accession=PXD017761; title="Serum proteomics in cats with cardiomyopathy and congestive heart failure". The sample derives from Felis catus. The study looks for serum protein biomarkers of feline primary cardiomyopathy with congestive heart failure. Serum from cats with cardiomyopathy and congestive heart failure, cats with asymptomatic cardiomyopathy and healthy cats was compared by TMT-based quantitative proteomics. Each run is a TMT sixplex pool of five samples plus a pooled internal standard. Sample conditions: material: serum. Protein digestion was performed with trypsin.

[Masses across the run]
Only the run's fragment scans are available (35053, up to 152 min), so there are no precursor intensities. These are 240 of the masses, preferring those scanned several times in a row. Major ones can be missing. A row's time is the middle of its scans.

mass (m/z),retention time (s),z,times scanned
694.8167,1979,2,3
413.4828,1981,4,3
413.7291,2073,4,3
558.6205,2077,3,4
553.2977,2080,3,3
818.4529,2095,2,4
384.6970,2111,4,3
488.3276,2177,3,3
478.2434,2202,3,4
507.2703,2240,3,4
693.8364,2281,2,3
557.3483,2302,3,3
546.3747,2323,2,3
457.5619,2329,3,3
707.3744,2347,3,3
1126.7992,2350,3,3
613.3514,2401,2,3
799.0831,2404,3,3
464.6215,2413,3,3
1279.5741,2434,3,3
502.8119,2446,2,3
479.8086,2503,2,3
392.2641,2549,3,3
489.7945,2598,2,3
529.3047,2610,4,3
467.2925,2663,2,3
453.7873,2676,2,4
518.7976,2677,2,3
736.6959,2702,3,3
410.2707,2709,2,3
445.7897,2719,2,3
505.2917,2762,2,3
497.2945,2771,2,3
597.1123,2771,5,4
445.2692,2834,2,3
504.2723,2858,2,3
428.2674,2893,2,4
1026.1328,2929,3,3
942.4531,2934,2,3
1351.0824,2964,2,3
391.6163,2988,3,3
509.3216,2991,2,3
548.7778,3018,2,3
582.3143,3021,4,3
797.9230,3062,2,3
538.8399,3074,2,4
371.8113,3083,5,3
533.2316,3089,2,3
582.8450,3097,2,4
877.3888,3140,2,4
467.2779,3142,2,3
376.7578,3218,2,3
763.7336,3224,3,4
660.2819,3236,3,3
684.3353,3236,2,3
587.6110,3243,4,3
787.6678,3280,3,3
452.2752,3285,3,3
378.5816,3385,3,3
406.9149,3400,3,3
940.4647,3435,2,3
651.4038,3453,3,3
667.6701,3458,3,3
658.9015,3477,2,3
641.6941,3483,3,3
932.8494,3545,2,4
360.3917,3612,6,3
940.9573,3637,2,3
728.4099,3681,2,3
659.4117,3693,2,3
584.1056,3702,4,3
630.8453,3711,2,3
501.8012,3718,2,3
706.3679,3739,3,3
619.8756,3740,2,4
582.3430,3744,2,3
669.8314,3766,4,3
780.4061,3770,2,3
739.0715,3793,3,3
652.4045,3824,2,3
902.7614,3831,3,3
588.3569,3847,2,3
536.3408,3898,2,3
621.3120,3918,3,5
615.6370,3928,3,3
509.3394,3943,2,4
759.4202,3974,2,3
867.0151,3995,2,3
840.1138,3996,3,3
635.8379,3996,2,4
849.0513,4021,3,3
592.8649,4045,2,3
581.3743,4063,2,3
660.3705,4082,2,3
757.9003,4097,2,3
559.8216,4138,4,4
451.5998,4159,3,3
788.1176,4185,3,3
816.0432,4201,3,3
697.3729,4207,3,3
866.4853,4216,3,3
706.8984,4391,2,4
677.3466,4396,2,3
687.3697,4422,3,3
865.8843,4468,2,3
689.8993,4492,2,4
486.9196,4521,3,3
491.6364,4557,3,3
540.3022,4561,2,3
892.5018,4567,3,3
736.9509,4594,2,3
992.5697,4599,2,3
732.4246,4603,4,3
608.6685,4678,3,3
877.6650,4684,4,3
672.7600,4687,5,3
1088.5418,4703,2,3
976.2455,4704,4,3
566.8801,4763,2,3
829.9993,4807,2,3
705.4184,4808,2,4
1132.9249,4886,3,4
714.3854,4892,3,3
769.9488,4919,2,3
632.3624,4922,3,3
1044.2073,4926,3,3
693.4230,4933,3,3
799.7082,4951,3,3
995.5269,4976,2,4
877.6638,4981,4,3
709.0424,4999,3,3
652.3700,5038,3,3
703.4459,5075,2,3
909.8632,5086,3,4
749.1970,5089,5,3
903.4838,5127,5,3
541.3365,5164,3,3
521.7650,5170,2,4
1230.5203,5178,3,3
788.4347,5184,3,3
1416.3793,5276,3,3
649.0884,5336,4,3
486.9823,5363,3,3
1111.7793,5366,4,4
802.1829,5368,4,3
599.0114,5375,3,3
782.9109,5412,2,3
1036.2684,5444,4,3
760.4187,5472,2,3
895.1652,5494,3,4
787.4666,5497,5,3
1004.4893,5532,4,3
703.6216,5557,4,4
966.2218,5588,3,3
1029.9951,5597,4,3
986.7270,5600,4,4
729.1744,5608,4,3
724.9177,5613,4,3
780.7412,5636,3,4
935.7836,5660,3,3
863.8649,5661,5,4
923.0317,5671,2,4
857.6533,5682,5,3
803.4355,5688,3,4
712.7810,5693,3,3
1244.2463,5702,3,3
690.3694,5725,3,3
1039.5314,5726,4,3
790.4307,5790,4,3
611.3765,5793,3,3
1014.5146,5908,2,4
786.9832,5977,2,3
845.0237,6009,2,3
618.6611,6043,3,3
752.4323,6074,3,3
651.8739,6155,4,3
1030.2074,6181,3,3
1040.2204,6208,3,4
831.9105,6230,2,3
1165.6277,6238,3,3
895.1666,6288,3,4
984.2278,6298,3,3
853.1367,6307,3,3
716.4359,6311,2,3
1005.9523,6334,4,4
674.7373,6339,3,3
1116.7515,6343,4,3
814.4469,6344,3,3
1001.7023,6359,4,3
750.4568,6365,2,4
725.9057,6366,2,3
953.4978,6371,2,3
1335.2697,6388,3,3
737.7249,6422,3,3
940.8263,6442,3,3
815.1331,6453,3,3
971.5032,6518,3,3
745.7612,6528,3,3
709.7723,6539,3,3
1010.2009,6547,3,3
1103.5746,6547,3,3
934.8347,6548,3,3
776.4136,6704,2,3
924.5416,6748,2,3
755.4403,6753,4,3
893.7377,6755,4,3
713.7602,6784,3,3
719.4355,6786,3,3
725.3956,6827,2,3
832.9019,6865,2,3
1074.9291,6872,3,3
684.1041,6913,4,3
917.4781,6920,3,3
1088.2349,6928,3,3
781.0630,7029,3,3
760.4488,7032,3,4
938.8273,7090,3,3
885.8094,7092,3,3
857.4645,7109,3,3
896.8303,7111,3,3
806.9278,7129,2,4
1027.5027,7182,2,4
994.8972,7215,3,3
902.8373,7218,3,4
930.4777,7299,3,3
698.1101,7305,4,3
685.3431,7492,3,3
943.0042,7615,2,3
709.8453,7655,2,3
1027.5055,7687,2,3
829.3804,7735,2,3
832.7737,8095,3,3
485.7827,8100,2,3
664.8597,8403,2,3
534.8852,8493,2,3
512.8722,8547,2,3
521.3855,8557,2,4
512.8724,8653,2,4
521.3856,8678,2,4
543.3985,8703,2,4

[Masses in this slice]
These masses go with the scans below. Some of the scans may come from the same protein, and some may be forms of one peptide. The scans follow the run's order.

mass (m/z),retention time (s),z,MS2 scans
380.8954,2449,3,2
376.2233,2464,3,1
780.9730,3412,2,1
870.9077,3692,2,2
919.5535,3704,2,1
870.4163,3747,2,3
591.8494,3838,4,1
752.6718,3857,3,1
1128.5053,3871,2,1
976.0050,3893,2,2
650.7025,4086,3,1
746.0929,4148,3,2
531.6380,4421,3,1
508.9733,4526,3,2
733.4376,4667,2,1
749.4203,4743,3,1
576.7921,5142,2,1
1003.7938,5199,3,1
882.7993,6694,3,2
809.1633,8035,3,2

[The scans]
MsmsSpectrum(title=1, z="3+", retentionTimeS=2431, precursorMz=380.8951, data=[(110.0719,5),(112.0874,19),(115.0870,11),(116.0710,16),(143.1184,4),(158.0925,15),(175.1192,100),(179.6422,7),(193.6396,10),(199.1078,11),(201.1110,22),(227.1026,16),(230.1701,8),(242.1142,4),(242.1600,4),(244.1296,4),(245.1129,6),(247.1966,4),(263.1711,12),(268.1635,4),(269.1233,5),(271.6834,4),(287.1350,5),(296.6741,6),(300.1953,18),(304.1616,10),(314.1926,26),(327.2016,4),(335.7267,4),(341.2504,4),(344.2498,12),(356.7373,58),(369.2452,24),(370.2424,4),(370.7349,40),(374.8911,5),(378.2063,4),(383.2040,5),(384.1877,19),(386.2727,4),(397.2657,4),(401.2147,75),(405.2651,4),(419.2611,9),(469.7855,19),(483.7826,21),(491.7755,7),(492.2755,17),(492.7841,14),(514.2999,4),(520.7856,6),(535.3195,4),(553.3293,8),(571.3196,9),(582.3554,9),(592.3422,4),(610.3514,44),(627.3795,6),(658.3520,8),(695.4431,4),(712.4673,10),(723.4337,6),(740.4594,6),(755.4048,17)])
Plausible peptides: unknown

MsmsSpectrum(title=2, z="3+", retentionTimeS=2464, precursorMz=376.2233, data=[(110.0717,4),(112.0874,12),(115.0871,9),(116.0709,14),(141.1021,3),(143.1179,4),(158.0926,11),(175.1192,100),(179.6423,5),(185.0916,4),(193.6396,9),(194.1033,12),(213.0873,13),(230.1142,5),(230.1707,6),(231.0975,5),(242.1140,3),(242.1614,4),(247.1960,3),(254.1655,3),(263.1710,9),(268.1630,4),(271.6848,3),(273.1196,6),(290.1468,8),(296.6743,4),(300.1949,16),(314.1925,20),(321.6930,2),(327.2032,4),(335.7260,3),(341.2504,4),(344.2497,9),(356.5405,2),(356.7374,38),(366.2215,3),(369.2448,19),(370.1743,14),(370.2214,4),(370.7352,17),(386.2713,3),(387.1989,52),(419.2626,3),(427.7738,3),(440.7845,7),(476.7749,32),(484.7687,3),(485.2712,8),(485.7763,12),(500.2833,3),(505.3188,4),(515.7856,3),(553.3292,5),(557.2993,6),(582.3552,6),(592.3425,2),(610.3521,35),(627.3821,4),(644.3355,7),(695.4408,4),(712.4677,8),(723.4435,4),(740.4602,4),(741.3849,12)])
Plausible peptides:
1) (tmt)-RPSGIPDR: firm
Matched peaks:
y1	175.1192
y2	290.1468
y3	387.1989
y3(2+)	194.1033
y4	500.2833
y5	557.2993
y6	644.3355
y7	741.3849
b1	386.2713
b1(2+)	193.6396
b4	627.3821
b4(2+)	314.1925
b5	740.4602
b5(2+)	370.7352
b6(2+)	419.2626
b7(2+)	476.7749
y1-NH3	158.0926
y2-NH3	273.1196
y3-NH3	370.1743
b3-NH3	553.3292
b4-NH3	610.3521
a5	712.4677
p-H2O(3+)	370.2214
internal PS	185.0916
internal PD	213.0873
internal PSG	242.1140
immonium R-NH3	112.0874
cleaved tag	230.1707

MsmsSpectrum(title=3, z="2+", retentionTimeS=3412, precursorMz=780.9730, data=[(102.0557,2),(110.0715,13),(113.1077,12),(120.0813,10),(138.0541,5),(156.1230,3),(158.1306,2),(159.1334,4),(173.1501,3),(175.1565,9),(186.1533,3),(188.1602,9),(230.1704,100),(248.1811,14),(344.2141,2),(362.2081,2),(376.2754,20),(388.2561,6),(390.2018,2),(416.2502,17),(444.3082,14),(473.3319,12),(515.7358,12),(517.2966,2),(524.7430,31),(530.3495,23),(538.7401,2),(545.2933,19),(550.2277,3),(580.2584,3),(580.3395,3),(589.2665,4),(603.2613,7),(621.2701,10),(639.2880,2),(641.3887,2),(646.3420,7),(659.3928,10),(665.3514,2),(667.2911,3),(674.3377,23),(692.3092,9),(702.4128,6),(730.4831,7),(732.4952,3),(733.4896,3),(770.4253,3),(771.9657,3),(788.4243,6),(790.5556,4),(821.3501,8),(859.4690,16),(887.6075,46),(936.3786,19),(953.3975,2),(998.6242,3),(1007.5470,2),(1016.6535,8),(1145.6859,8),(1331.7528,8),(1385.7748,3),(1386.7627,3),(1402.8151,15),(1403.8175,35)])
Plausible peptides:
1) (tmt)-WEEPGK(tmt)K(tmt): firm
Matched peaks:
y1	376.2754
y3	790.5556
y4	887.6075
y4(2+)	444.3082
y5	1016.6535
y6	1145.6859
b1	416.2502
b2	545.2933
b3	674.3377
a1	388.2561
a2	517.2966
a3	646.3420
p-H2O(2+)	771.9657
immonium E	102.0557
cleaved tag	230.1704

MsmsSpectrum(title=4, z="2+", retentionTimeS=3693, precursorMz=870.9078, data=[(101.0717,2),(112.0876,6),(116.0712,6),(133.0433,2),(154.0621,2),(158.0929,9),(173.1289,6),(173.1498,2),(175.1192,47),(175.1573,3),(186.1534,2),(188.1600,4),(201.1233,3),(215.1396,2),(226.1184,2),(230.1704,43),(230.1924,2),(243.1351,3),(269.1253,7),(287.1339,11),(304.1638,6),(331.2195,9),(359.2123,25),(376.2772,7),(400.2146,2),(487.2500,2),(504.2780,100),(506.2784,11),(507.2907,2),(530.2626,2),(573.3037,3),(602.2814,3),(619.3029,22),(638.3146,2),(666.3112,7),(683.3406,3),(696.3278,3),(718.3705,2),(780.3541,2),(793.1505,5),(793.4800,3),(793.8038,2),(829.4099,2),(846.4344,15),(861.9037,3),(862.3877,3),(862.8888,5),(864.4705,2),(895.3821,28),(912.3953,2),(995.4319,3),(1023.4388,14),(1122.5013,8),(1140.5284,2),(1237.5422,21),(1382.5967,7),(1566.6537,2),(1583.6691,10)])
Plausible peptides:
1) (tmt)-EFC(cam)NDQVN(deam)SLER: firm
Matched peaks:
y1	175.1192
y2	304.1638
y4	504.2780
y5	619.3029
y6	718.3705
y7	846.4344
y11	1382.5967
b1	359.2123
b2	506.2784
b3	666.3112
b4	780.3541
b5	895.3821
b6	1023.4388
b7	1122.5013
b8	1237.5422
y1-NH3	158.0929
y2-NH3	287.1339
y3-NH3	400.2146
y4-NH3	487.2500
y5-NH3	602.2814
y7-NH3	829.4099
a1	331.2195
a3	638.3146
p-H2O(2+)	861.9037
p-NH3(2+)	862.3877
internal SL-CO	173.1289
internal SL	201.1233
internal LE-CO	215.1396
internal LE	243.1351
immonium Q	101.0717
immonium R-NH3	112.0876
immonium C(cam)	133.0433
cleaved tag	230.1704
p-NH3(2+) isotope	862.8888

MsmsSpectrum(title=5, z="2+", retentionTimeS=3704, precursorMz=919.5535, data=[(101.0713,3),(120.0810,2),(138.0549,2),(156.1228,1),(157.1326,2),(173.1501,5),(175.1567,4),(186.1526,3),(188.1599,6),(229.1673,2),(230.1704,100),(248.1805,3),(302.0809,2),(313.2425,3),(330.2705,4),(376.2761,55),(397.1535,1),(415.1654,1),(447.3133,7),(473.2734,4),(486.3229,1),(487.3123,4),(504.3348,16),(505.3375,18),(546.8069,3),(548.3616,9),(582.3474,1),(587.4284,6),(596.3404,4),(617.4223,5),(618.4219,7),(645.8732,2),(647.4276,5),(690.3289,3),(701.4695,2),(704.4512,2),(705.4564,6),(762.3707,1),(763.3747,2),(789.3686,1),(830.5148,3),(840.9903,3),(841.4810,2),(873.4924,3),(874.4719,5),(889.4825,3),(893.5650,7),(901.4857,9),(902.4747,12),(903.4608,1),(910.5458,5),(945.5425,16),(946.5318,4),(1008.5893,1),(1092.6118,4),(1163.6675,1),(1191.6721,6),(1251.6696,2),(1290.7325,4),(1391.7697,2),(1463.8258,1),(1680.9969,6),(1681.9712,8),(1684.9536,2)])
Plausible peptides:
1) (tmt)-K(tmt)NEDFVVTAK(tmt): firm
Matched peaks:
y1	376.2761
y2	447.3133
y3	548.3616
y4	647.4276
y6	893.5650
y7	1008.5893
y9	1251.6696
b1	587.4284
b2	701.4695
b3	830.5148
b4	945.5425
b5	1092.6118
b5(2+)	546.8069
b6	1191.6721
b6(2+)	596.3404
b7	1290.7325
b7(2+)	645.8732
b8	1391.7697
p-H2O(2+)	910.5458
immonium F	120.0810
cleaved tag	230.1704

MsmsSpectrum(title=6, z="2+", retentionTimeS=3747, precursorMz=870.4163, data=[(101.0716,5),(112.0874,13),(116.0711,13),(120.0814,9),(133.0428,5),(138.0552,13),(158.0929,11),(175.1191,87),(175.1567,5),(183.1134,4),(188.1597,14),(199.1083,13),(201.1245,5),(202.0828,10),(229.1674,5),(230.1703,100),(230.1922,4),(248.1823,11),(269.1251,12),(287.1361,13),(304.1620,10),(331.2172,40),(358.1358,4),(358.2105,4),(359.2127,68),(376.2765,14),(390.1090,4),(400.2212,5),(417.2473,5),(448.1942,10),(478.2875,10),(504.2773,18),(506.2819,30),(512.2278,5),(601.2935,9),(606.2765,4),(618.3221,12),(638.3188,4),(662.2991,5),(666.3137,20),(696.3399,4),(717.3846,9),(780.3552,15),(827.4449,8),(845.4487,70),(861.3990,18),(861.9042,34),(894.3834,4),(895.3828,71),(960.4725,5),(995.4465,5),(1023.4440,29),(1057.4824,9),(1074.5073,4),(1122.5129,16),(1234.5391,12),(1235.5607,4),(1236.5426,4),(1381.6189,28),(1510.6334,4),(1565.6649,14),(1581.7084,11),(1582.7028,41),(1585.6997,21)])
Relative to scan 4, this peptide measures about 0.98 Da lighter. Recurring here: scan 4's b3, b4, b5, b6, b7, y1, y2 and y4. Moved by the same mass: scan 4's b8 to 1236.5426, y5 to 618.3221, y6 to 717.3846, y7 to 845.4487, y11 to 1381.6189.
Plausible peptides:
1) (tmt)-EFC(cam)NDQVNSLER: firm
Matched peaks:
y1	175.1191
y2	304.1620
y3	417.2473
y4	504.2773
y5	618.3221
y6	717.3846
y7	845.4487
y8	960.4725
y9	1074.5073
y10	1234.5391
y11	1381.6189
b1	359.2127
b2	506.2819
b3	666.3137
b4	780.3552
b5	895.3828
b6	1023.4440
b7	1122.5129
b8	1236.5426
y1-NH3	158.0929
y2-NH3	287.1361
y3-NH3	400.2212
y5-NH3	601.2935
y7-H2O	827.4449
y9-NH3	1057.4824
a1	331.2172
a2	478.2875
a3	638.3188
a6	995.4465
p-NH3(2+)	861.9042
internal SL-H2O	183.1134
internal SL	201.1245
internal NS	202.0828
internal NDQ	358.1358
internal C(cam)ND	390.1090
immonium Q	101.0716
immonium R-NH3	112.0874
immonium F	120.0814
immonium C(cam)	133.0428
cleaved tag	230.1703

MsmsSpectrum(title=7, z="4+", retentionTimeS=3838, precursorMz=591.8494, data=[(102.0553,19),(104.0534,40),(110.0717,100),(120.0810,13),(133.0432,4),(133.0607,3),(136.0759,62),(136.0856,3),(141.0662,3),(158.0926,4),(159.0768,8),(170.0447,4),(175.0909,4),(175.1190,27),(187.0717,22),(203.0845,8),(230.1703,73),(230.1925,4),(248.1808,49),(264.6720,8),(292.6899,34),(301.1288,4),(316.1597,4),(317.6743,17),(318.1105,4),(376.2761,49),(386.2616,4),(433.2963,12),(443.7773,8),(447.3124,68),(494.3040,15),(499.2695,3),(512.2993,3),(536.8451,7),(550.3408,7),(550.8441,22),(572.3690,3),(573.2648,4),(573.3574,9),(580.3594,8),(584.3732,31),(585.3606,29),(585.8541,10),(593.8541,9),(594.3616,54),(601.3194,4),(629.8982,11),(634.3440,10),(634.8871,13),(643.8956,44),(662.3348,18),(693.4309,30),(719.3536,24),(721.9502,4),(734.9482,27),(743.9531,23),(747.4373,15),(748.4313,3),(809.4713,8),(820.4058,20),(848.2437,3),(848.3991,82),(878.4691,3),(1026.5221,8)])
Plausible peptides:
1) (tmt)-GK(tmt)GQGTLSVVTMYHAK(tmt): firm
Matched peaks:
y1	376.2761
y2	447.3124
y3	584.3732
y3(2+)	292.6899
y4	747.4373
y5	878.4691
b5(2+)	443.7773
b6(2+)	494.3040
b7(2+)	550.8441
b8(2+)	594.3616
b9(2+)	643.8956
b10(2+)	693.4309
b11(2+)	743.9531
b12(2+)	809.4713
b8-H2O(2+)	585.3606
b8-NH3(2+)	585.8541
b9-H2O(2+)	634.8871
b11-H2O(2+)	734.9482
internal GT-H2O	141.0662
internal GT	159.0768
internal YH	301.1288
immonium M	104.0534
immonium H	110.0717
immonium Y	136.0759
cleaved tag	230.1703

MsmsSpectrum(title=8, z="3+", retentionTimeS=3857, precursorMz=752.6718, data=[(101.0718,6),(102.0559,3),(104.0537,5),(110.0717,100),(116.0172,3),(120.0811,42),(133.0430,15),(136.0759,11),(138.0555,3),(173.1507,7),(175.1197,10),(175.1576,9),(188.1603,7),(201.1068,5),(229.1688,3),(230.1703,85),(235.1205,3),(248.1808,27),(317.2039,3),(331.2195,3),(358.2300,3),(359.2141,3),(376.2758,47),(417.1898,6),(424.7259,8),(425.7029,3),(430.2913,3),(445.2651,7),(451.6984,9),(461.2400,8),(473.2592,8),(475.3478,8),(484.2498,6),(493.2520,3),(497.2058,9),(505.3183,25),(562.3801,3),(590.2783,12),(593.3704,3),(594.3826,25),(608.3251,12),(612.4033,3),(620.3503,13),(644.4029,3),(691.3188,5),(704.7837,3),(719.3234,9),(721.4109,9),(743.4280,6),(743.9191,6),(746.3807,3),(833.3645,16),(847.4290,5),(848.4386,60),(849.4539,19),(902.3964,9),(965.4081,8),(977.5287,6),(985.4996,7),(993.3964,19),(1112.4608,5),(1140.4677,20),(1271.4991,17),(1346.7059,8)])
Plausible peptides:
1) (tmt)-C(cam)AEENC(cam)FMHPMDEK(tmt): firm
Matched peaks:
y1	376.2758
y2	505.3183
y3	620.3503
y5	848.4386
y5(2+)	424.7259
y6	985.4996
y6(2+)	493.2520
b2	461.2400
b3	590.2783
b4	719.3234
b5	833.3645
b6	993.3964
b7	1140.4677
b8	1271.4991
b9(2+)	704.7837
y6-H2O(2+)	484.2498
a6	965.4081
internal HP	235.1205
immonium E	102.0559
immonium M	104.0537
immonium H	110.0717
immonium F	120.0811
immonium C(cam)	133.0430
cleaved tag	230.1703

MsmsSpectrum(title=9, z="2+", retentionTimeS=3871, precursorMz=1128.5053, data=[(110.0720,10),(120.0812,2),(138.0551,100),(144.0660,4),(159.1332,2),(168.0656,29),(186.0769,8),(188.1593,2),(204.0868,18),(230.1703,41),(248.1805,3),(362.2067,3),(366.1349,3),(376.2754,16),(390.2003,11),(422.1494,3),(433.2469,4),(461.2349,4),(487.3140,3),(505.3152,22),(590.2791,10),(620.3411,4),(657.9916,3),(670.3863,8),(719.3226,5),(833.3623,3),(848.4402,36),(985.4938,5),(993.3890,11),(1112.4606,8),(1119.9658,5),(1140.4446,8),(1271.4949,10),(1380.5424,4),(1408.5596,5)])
Same neutral mass as scan 8, at another charge and at about the same time. The peaks in common include scan 8's b6, b7, b8, y1, y2, y3, y5 and y6.
Plausible peptides:
1) (tmt)-C(cam)AEENC(cam)FMHPMDEK(tmt): firm
Matched peaks:
y1	376.2754
y2	505.3152
y3	620.3411
y5	848.4402
y6	985.4938
b1	390.2003
b2	461.2349
b3	590.2791
b4	719.3226
b5	833.3623
b6	993.3890
b7	1140.4446
b8	1271.4949
b9	1408.5596
y2-H2O	487.3140
a1	362.2067
a2	433.2469
a7	1112.4606
internal NC(cam)F	422.1494
immonium H	110.0720
immonium F	120.0812
cleaved tag	230.1703

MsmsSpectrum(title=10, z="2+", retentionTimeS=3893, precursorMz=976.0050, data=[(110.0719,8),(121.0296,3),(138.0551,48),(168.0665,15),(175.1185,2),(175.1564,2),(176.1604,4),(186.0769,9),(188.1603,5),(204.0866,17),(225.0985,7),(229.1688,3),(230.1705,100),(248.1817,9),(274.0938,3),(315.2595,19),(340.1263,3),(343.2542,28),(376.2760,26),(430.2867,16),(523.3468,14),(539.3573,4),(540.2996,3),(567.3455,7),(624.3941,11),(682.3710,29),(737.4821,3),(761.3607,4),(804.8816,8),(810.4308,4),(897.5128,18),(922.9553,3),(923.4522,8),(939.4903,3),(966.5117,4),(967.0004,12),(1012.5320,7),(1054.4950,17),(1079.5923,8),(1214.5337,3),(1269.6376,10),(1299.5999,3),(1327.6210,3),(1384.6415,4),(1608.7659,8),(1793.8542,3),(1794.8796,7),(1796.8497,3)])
Plausible peptides:
1) (tmt)-ISHDQEDC(cam)LTFK(tmt): firm
Matched peaks:
y1	376.2760
y2	523.3468
y3	624.3941
y4	737.4821
y5	897.5128
y6	1012.5320
y8	1269.6376
y9	1384.6415
y10(2+)	761.3607
y11	1608.7659
y11(2+)	804.8816
b1	343.2542
b2	430.2867
b3	567.3455
b4	682.3710
b5	810.4308
b6	939.4903
b7	1054.4950
b8	1214.5337
b9	1327.6210
a1	315.2595
a3	539.3573
p-H2O(2+)	967.0004
internal SH	225.0985
internal SHD	340.1263
immonium H	110.0719
cleaved tag	230.1705

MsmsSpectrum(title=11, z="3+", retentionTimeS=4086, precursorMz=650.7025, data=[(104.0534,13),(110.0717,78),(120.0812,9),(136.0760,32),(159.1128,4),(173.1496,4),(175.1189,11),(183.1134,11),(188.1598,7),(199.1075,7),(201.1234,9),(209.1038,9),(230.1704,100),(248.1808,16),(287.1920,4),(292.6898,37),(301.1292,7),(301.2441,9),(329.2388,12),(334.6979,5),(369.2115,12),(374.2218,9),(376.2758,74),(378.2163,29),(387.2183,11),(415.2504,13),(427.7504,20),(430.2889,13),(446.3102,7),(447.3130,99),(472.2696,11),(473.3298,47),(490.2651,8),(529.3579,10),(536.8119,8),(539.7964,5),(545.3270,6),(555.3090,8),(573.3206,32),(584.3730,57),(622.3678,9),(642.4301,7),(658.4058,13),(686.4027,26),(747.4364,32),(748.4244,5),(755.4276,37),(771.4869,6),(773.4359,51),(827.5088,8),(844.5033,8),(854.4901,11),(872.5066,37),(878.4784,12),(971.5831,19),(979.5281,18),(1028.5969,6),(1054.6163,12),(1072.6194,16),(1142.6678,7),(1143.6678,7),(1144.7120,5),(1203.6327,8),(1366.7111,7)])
Relative to scan 7, the neutral mass is about 414.28 Da lighter. Recurring here: that scan's y1, y2, y3, y3(2+), y4 and y5.
Plausible peptides:
1) (tmt)-GQGTLSVVTMYHAK(tmt): firm
Matched peaks:
y1	376.2758
y2	447.3130
y3	584.3730
y3(2+)	292.6898
y4	747.4364
y4(2+)	374.2218
y5	878.4784
y6	979.5281
y6(2+)	490.2651
y7(2+)	539.7964
b1	287.1920
b2	415.2504
b3	472.2696
b4	573.3206
b5	686.4027
b6	773.4359
b7	872.5066
b9	1072.6194
y2-NH3	430.2889
b4-H2O	555.3090
b6-H2O	755.4276
b7-H2O	854.4901
b9-H2O	1054.6163
a4	545.3270
a5	658.4058
internal LS-H2O	183.1134
internal LS	201.1234
internal HA	209.1038
internal YH	301.1292
immonium M	104.0534
immonium H	110.0717
immonium Y	136.0760
cleaved tag	230.1704

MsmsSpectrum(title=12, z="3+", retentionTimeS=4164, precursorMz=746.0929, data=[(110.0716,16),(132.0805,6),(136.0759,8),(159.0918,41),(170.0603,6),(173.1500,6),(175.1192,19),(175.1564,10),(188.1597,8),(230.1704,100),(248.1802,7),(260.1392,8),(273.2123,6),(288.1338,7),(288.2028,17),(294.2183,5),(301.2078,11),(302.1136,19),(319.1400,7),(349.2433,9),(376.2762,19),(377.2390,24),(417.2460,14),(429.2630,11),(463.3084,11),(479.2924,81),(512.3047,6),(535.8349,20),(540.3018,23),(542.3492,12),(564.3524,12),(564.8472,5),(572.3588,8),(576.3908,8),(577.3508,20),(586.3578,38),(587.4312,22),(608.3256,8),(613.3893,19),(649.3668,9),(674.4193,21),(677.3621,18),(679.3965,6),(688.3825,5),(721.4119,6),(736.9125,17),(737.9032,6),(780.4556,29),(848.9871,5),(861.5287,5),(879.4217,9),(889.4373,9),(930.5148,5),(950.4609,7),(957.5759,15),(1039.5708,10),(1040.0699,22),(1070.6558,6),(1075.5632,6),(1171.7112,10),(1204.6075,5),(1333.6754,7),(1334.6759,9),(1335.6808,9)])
Plausible peptides:
1) (tmt)-FYHPDK(tmt)EDGLLSK(tmt): firm
Matched peaks:
y1	376.2762
y2	463.3084
y3	576.3908
y6	861.5287
y8(2+)	674.4193
y10(2+)	780.4556
y11(2+)	848.9871
y12(2+)	930.5148
b1	377.2390
b2	540.3018
b3	677.3621
b5	889.4373
b7(2+)	688.3825
a1	349.2433
a2	512.3047
a3	649.3668
immonium H	110.0716
immonium Y	136.0759
cleaved tag	230.1704
Likely interfering peptide: (tmt)-AQLAPYSDELR [z=2] - y1 175.1192, y2 288.2028, y3 417.2460, b2 429.2630, b3 542.3492, b4 613.3893, y7 879.4217, y8 950.4609, b8 1075.5632, b9 1204.6075

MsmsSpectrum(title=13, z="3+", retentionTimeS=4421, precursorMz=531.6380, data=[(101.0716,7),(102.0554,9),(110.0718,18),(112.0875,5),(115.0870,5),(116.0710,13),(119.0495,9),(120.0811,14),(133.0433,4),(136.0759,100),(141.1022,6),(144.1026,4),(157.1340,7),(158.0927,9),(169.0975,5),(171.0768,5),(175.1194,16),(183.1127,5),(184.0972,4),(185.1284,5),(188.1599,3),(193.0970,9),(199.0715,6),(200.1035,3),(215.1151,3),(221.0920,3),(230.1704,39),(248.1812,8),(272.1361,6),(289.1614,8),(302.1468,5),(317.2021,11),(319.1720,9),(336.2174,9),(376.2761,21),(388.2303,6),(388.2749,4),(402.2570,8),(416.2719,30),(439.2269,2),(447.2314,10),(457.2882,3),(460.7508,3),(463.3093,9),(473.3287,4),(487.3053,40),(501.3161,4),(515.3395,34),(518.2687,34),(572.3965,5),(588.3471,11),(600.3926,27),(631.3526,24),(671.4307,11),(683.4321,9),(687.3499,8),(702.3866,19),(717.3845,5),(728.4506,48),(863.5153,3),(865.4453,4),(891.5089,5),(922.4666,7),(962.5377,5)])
Plausible peptides:
1) (tmt)-SVAIAGYALAQSGR: firm
Matched peaks:
y1	175.1194
y3	319.1720
y4	447.2314
y5	518.2687
y6	631.3526
y7	702.3866
y8	865.4453
y9	922.4666
b1	317.2021
b2	416.2719
b3	487.3053
b4	600.3926
b5	671.4307
b6	728.4506
b7	891.5089
b8	962.5377
y1-NH3	158.0927
y2-NH3	215.1151
y3-NH3	302.1468
a2	388.2749
a4	572.3965
a7	863.5153
internal AI-CO	157.1340
internal AI	185.1284
internal GY-CO	193.0970
internal AQ	200.1035
internal GY	221.0920
immonium Q	101.0716
immonium R-NH3	112.0875
immonium Y	136.0759
cleaved tag	230.1704

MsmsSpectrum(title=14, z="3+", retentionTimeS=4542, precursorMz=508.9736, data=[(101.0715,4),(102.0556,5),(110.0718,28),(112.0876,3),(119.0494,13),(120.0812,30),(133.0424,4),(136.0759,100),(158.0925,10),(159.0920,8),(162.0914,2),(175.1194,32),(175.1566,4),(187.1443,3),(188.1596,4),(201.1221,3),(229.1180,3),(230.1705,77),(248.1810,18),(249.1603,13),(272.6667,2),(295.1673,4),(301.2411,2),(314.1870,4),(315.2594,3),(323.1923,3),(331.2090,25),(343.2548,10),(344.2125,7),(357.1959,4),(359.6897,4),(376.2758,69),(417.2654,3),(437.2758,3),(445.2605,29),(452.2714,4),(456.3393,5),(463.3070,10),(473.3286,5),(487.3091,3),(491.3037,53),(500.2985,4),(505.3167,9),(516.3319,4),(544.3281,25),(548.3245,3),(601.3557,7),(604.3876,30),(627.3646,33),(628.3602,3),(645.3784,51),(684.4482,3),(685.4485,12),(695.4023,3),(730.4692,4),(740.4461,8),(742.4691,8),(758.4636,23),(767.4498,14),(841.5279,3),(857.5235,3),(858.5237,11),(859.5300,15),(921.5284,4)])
Plausible peptides:
1) (tmt)-NTVTIYLDK(tmt): firm
Matched peaks:
y1	376.2758
y2	491.3037
y3	604.3876
y4	767.4498
b1	344.2125
b2	445.2605
b3	544.3281
b4	645.3784
b5	758.4636
b6	921.5284
b4-H2O	627.3646
b5-H2O	740.4461
a2	417.2654
a3	516.3319
a5	730.4692
internal TV	201.1221
internal LD	229.1180
immonium Y	136.0759
cleaved tag	230.1705

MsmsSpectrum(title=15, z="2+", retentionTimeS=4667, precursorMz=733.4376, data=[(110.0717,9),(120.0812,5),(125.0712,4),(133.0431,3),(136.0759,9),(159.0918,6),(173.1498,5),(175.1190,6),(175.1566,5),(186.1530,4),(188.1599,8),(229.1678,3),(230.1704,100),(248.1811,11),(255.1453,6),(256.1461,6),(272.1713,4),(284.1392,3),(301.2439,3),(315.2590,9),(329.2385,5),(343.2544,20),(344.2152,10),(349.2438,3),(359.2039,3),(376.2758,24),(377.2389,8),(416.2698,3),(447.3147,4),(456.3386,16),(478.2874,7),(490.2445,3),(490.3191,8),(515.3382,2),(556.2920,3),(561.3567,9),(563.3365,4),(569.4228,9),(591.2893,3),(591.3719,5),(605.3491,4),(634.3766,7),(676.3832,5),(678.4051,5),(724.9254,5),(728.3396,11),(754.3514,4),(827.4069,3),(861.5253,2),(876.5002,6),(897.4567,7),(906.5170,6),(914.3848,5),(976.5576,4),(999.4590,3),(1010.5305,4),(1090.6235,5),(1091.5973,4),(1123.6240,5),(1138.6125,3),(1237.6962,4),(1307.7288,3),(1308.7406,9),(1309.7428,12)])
Plausible peptides:
1) (tmt)-LIIYEDNK(tmt): firm
Matched peaks:
y1	376.2758
y2	490.3191
y3	605.3491
y5	897.4567
y6	1010.5305
y7	1123.6240
b1	343.2544
b2	456.3386
b3	569.4228
b5	861.5253
b6	976.5576
a1	315.2590
p-NH3(2+)	724.9254
immonium Y	136.0759
cleaved tag	230.1704

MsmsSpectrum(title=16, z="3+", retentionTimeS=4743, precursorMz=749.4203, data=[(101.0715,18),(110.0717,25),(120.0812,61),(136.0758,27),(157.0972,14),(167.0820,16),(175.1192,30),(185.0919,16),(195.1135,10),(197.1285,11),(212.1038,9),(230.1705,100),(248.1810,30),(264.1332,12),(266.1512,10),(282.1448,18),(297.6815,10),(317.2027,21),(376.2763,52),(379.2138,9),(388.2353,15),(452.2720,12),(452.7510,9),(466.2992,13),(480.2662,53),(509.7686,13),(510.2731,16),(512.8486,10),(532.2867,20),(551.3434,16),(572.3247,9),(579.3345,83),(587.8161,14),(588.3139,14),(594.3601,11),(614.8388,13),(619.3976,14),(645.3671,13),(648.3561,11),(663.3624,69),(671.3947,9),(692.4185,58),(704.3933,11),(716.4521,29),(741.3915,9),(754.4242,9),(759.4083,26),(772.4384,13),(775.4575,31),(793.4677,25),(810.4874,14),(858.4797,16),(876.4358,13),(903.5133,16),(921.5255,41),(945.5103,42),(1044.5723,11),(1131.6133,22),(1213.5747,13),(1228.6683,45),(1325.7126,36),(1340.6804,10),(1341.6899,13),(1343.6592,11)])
Plausible peptides:
1) (tmt)-SYVLTQPPSVSVNLGQTAR: firm
Matched peaks:
y1	175.1192
y5	532.2867
y6	645.3671
y7	759.4083
y8	858.4797
y9	945.5103
y10	1044.5723
y11	1131.6133
y12	1228.6683
y12(2+)	614.8388
y13	1325.7126
y13(2+)	663.3624
b1	317.2027
b2	480.2662
b3	579.3345
b4	692.4185
b5	793.4677
b6	921.5255
b5-H2O	775.4575
b6-H2O	903.5133
a2	452.2720
a3	551.3434
internal PS-CO	157.0972
internal PS-H2O	167.0820
internal PS	185.0919
internal PP	195.1135
internal PPS-H2O	264.1332
internal PPS	282.1448
immonium Q	101.0715
immonium Y	136.0758
cleaved tag	230.1705

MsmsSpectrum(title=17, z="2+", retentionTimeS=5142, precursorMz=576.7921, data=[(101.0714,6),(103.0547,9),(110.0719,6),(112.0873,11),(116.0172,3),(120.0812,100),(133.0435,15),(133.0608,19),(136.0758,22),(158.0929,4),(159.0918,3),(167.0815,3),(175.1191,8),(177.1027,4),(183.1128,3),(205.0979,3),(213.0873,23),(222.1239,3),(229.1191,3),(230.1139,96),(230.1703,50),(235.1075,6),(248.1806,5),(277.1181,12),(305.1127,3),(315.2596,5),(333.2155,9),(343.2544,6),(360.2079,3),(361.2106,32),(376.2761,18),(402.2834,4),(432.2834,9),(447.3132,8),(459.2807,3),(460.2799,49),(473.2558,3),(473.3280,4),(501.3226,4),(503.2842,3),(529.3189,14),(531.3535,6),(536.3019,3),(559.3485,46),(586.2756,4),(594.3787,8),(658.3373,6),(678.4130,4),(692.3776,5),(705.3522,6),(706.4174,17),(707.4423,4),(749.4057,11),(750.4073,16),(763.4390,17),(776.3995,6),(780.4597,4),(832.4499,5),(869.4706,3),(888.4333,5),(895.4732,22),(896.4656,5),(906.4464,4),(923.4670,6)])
Plausible peptides:
1) (tmt)-MVVFGC(cam)PN: firm
Matched peaks:
y1	133.0608
y2	230.1139
b1	361.2106
b2	460.2799
b3	559.3485
b4	706.4174
b5	763.4390
b6	923.4670
y2-NH3	213.0873
a1	333.2155
a2	432.2834
a3	531.3535
a6	895.4732
internal FG-CO	177.1027
internal FG	205.0979
immonium F	120.0812
immonium C(cam)	133.0435
cleaved tag	230.1703

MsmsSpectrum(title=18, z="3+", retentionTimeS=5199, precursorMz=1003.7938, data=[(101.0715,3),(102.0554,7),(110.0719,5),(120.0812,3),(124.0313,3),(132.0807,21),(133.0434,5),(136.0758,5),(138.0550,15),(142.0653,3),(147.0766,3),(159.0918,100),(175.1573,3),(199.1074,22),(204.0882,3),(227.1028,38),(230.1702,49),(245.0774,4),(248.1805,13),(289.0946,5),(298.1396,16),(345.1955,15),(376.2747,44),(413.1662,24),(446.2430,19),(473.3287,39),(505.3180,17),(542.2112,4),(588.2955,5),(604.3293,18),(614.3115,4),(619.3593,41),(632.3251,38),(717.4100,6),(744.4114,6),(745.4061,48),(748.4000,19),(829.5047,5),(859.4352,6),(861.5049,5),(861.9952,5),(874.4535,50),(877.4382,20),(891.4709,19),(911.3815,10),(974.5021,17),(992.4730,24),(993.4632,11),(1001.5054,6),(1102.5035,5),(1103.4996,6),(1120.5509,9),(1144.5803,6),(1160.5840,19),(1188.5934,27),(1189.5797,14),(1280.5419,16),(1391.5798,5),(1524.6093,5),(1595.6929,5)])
Plausible peptides:
1) (tmt)-DTWLEQWPEADEC(cam)QDEENEK(tmt): good
Matched peaks:
y1	376.2747
y2	505.3180
y3	619.3593
y4	748.4000
y5	877.4382
y6	992.4730
y8	1280.5419
y10	1524.6093
y13(2+)	911.3815
b1	345.1955
b2	446.2430
b3	632.3251
b4	745.4061
b5	874.4535
b7	1188.5934
y5-H2O	859.4352
y7-H2O	1102.5035
y7-NH3	1103.4996
y9-H2O	1391.5798
b3-H2O	614.3115
a3	604.3293
a4	717.4100
a7	1160.5840
internal PE-CO	199.1074
internal PE	227.1028
internal DE	245.0774
internal C(cam)Q	289.0946
internal PEA	298.1396
internal PEAD	413.1662
internal PEADE	542.2112
immonium Q	101.0715
immonium E	102.0554
immonium C(cam)	133.0434
immonium W	159.0918
cleaved tag	230.1702

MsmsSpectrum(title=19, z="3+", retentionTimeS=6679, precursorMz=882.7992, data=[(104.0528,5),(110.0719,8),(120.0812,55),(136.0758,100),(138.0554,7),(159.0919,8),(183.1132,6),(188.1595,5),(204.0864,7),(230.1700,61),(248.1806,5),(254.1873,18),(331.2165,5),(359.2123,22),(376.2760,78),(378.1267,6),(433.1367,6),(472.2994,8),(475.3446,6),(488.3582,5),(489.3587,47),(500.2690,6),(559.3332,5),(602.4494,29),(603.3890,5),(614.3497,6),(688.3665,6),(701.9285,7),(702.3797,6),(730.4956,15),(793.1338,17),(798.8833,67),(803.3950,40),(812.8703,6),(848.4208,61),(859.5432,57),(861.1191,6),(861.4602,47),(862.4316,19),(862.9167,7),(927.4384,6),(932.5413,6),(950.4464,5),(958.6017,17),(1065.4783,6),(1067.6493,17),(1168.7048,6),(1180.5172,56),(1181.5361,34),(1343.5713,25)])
Plausible peptides:
1) (tmt)-ELSEDFDDYVM(ox)VVEQIIK(tmt): good
Matched peaks:
y1	376.2760
y2	489.3587
y3	602.4494
y4	730.4956
y5	859.5432
y6	958.6017
b1	359.2123
b2	472.2994
b3	559.3332
b4	688.3665
b5	803.3950
b7	1065.4783
b8	1180.5172
b9	1343.5713
a1	331.2165
p-CH4SO(3+)	861.4602
internal DFD	378.1267
immonium M	104.0528
immonium F	120.0812
immonium Y	136.0758
cleaved tag	230.1700

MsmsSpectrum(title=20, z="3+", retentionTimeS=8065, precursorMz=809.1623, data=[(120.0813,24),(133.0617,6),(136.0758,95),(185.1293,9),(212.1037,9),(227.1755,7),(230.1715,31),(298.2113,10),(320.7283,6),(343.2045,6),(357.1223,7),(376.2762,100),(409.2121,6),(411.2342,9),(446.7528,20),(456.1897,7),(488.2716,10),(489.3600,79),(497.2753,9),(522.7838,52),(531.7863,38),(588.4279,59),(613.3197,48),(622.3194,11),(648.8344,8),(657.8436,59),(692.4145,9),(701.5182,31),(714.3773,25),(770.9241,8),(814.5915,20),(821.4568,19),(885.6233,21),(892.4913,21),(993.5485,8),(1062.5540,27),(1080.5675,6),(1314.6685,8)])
Plausible peptides:
1) (tmt)-LYSVEATSYALLALLVLK(tmt): firm
Matched peaks:
y1	376.2762
y2	489.3600
y3	588.4279
y4	701.5182
y5	814.5915
y6	885.6233
b4	692.4145
b5	821.4568
b6	892.4913
b7	993.5485
b8	1080.5675
b10	1314.6685
b8-H2O	1062.5540
internal AL	185.1293
internal LL	227.1755
internal ALL	298.2113
immonium Y	136.0758

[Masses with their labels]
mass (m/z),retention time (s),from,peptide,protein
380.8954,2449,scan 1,no label,-
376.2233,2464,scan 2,(tmt)-RPSGIPDR,Ig lambda variable (A0A291NHA8)
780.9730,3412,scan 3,(tmt)-WEEPGK(tmt)K(tmt),Complement C3 (A0ABI8ASK7)
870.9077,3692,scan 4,(tmt)-EFC(cam)NDQVN(deam)SLER,Complement C3 (A0ABI8ASK7)
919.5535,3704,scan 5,(tmt)-K(tmt)NEDFVVTAK(tmt),Complement C3 (A0ABI8ASK7)
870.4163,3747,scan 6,(tmt)-EFC(cam)NDQVNSLER,Complement C3 (A0ABI8ASK7)
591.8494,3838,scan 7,(tmt)-GK(tmt)GQGTLSVVTMYHAK(tmt),Complement C3 (A0ABI8ASK7)
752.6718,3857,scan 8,(tmt)-C(cam)AEENC(cam)FMHPMDEK(tmt),Complement C3 (A0ABI8ASK7)
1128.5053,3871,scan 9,(tmt)-C(cam)AEENC(cam)FMHPMDEK(tmt),Complement C3 (A0ABI8ASK7)
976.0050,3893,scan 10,(tmt)-ISHDQEDC(cam)LTFK(tmt),Complement C3 (A0ABI8ASK7)
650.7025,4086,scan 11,(tmt)-GQGTLSVVTMYHAK(tmt),Complement C3 (A0ABI8ASK7)
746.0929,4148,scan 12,(tmt)-FYHPDK(tmt)EDGLLSK(tmt),Complement C3 (A0ABI8ASK7)
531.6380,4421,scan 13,(tmt)-SVAIAGYALAQSGR,Complement C3 (A0ABI8ASK7)
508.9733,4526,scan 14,(tmt)-NTVTIYLDK(tmt),Complement C3 (A0ABI8ASK7)
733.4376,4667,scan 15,(tmt)-LIIYEDNK(tmt),Ig lambda variable (A0A291NHA8)
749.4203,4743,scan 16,(tmt)-SYVLTQPPSVSVNLGQTAR,Ig lambda variable (A0A291NHA8)
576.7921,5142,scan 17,(tmt)-MVVFGC(cam)PN,Complement C3 (A0ABI8ASK7)
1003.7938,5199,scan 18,(tmt)-DTWLEQWPEADEC(cam)QDEENEK(tmt),Complement C3 (A0ABI8ASK7)
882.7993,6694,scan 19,(tmt)-ELSEDFDDYVM(ox)VVEQIIK(tmt),Complement C3 (A0ABI8ASK7)
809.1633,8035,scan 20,(tmt)-LYSVEATSYALLALLVLK(tmt),Complement C3 (A0ABI8ASK7)

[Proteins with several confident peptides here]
- Scans 2, 15 and 16: 3 peptides of Ig lambda variable (A0A291NHA8). These scans cover residues 20-38 and 64-79 of its 186 residues.
- Scans 3, 4, 5, 6, 7, 8, 9, 10, 11, 12, 13, 14, 17, 18, 19 and 20: 14 peptides of Complement C3 (C3, A0ABI8ASK7). These scans cover residues 1157-1168, 1189-1202, 1221-1245, 1404-1429, 1520-1540, 1570-1582, 1591-1604, 1631-1648, 1703-1722 and 1734-1741 of its 1741 residues.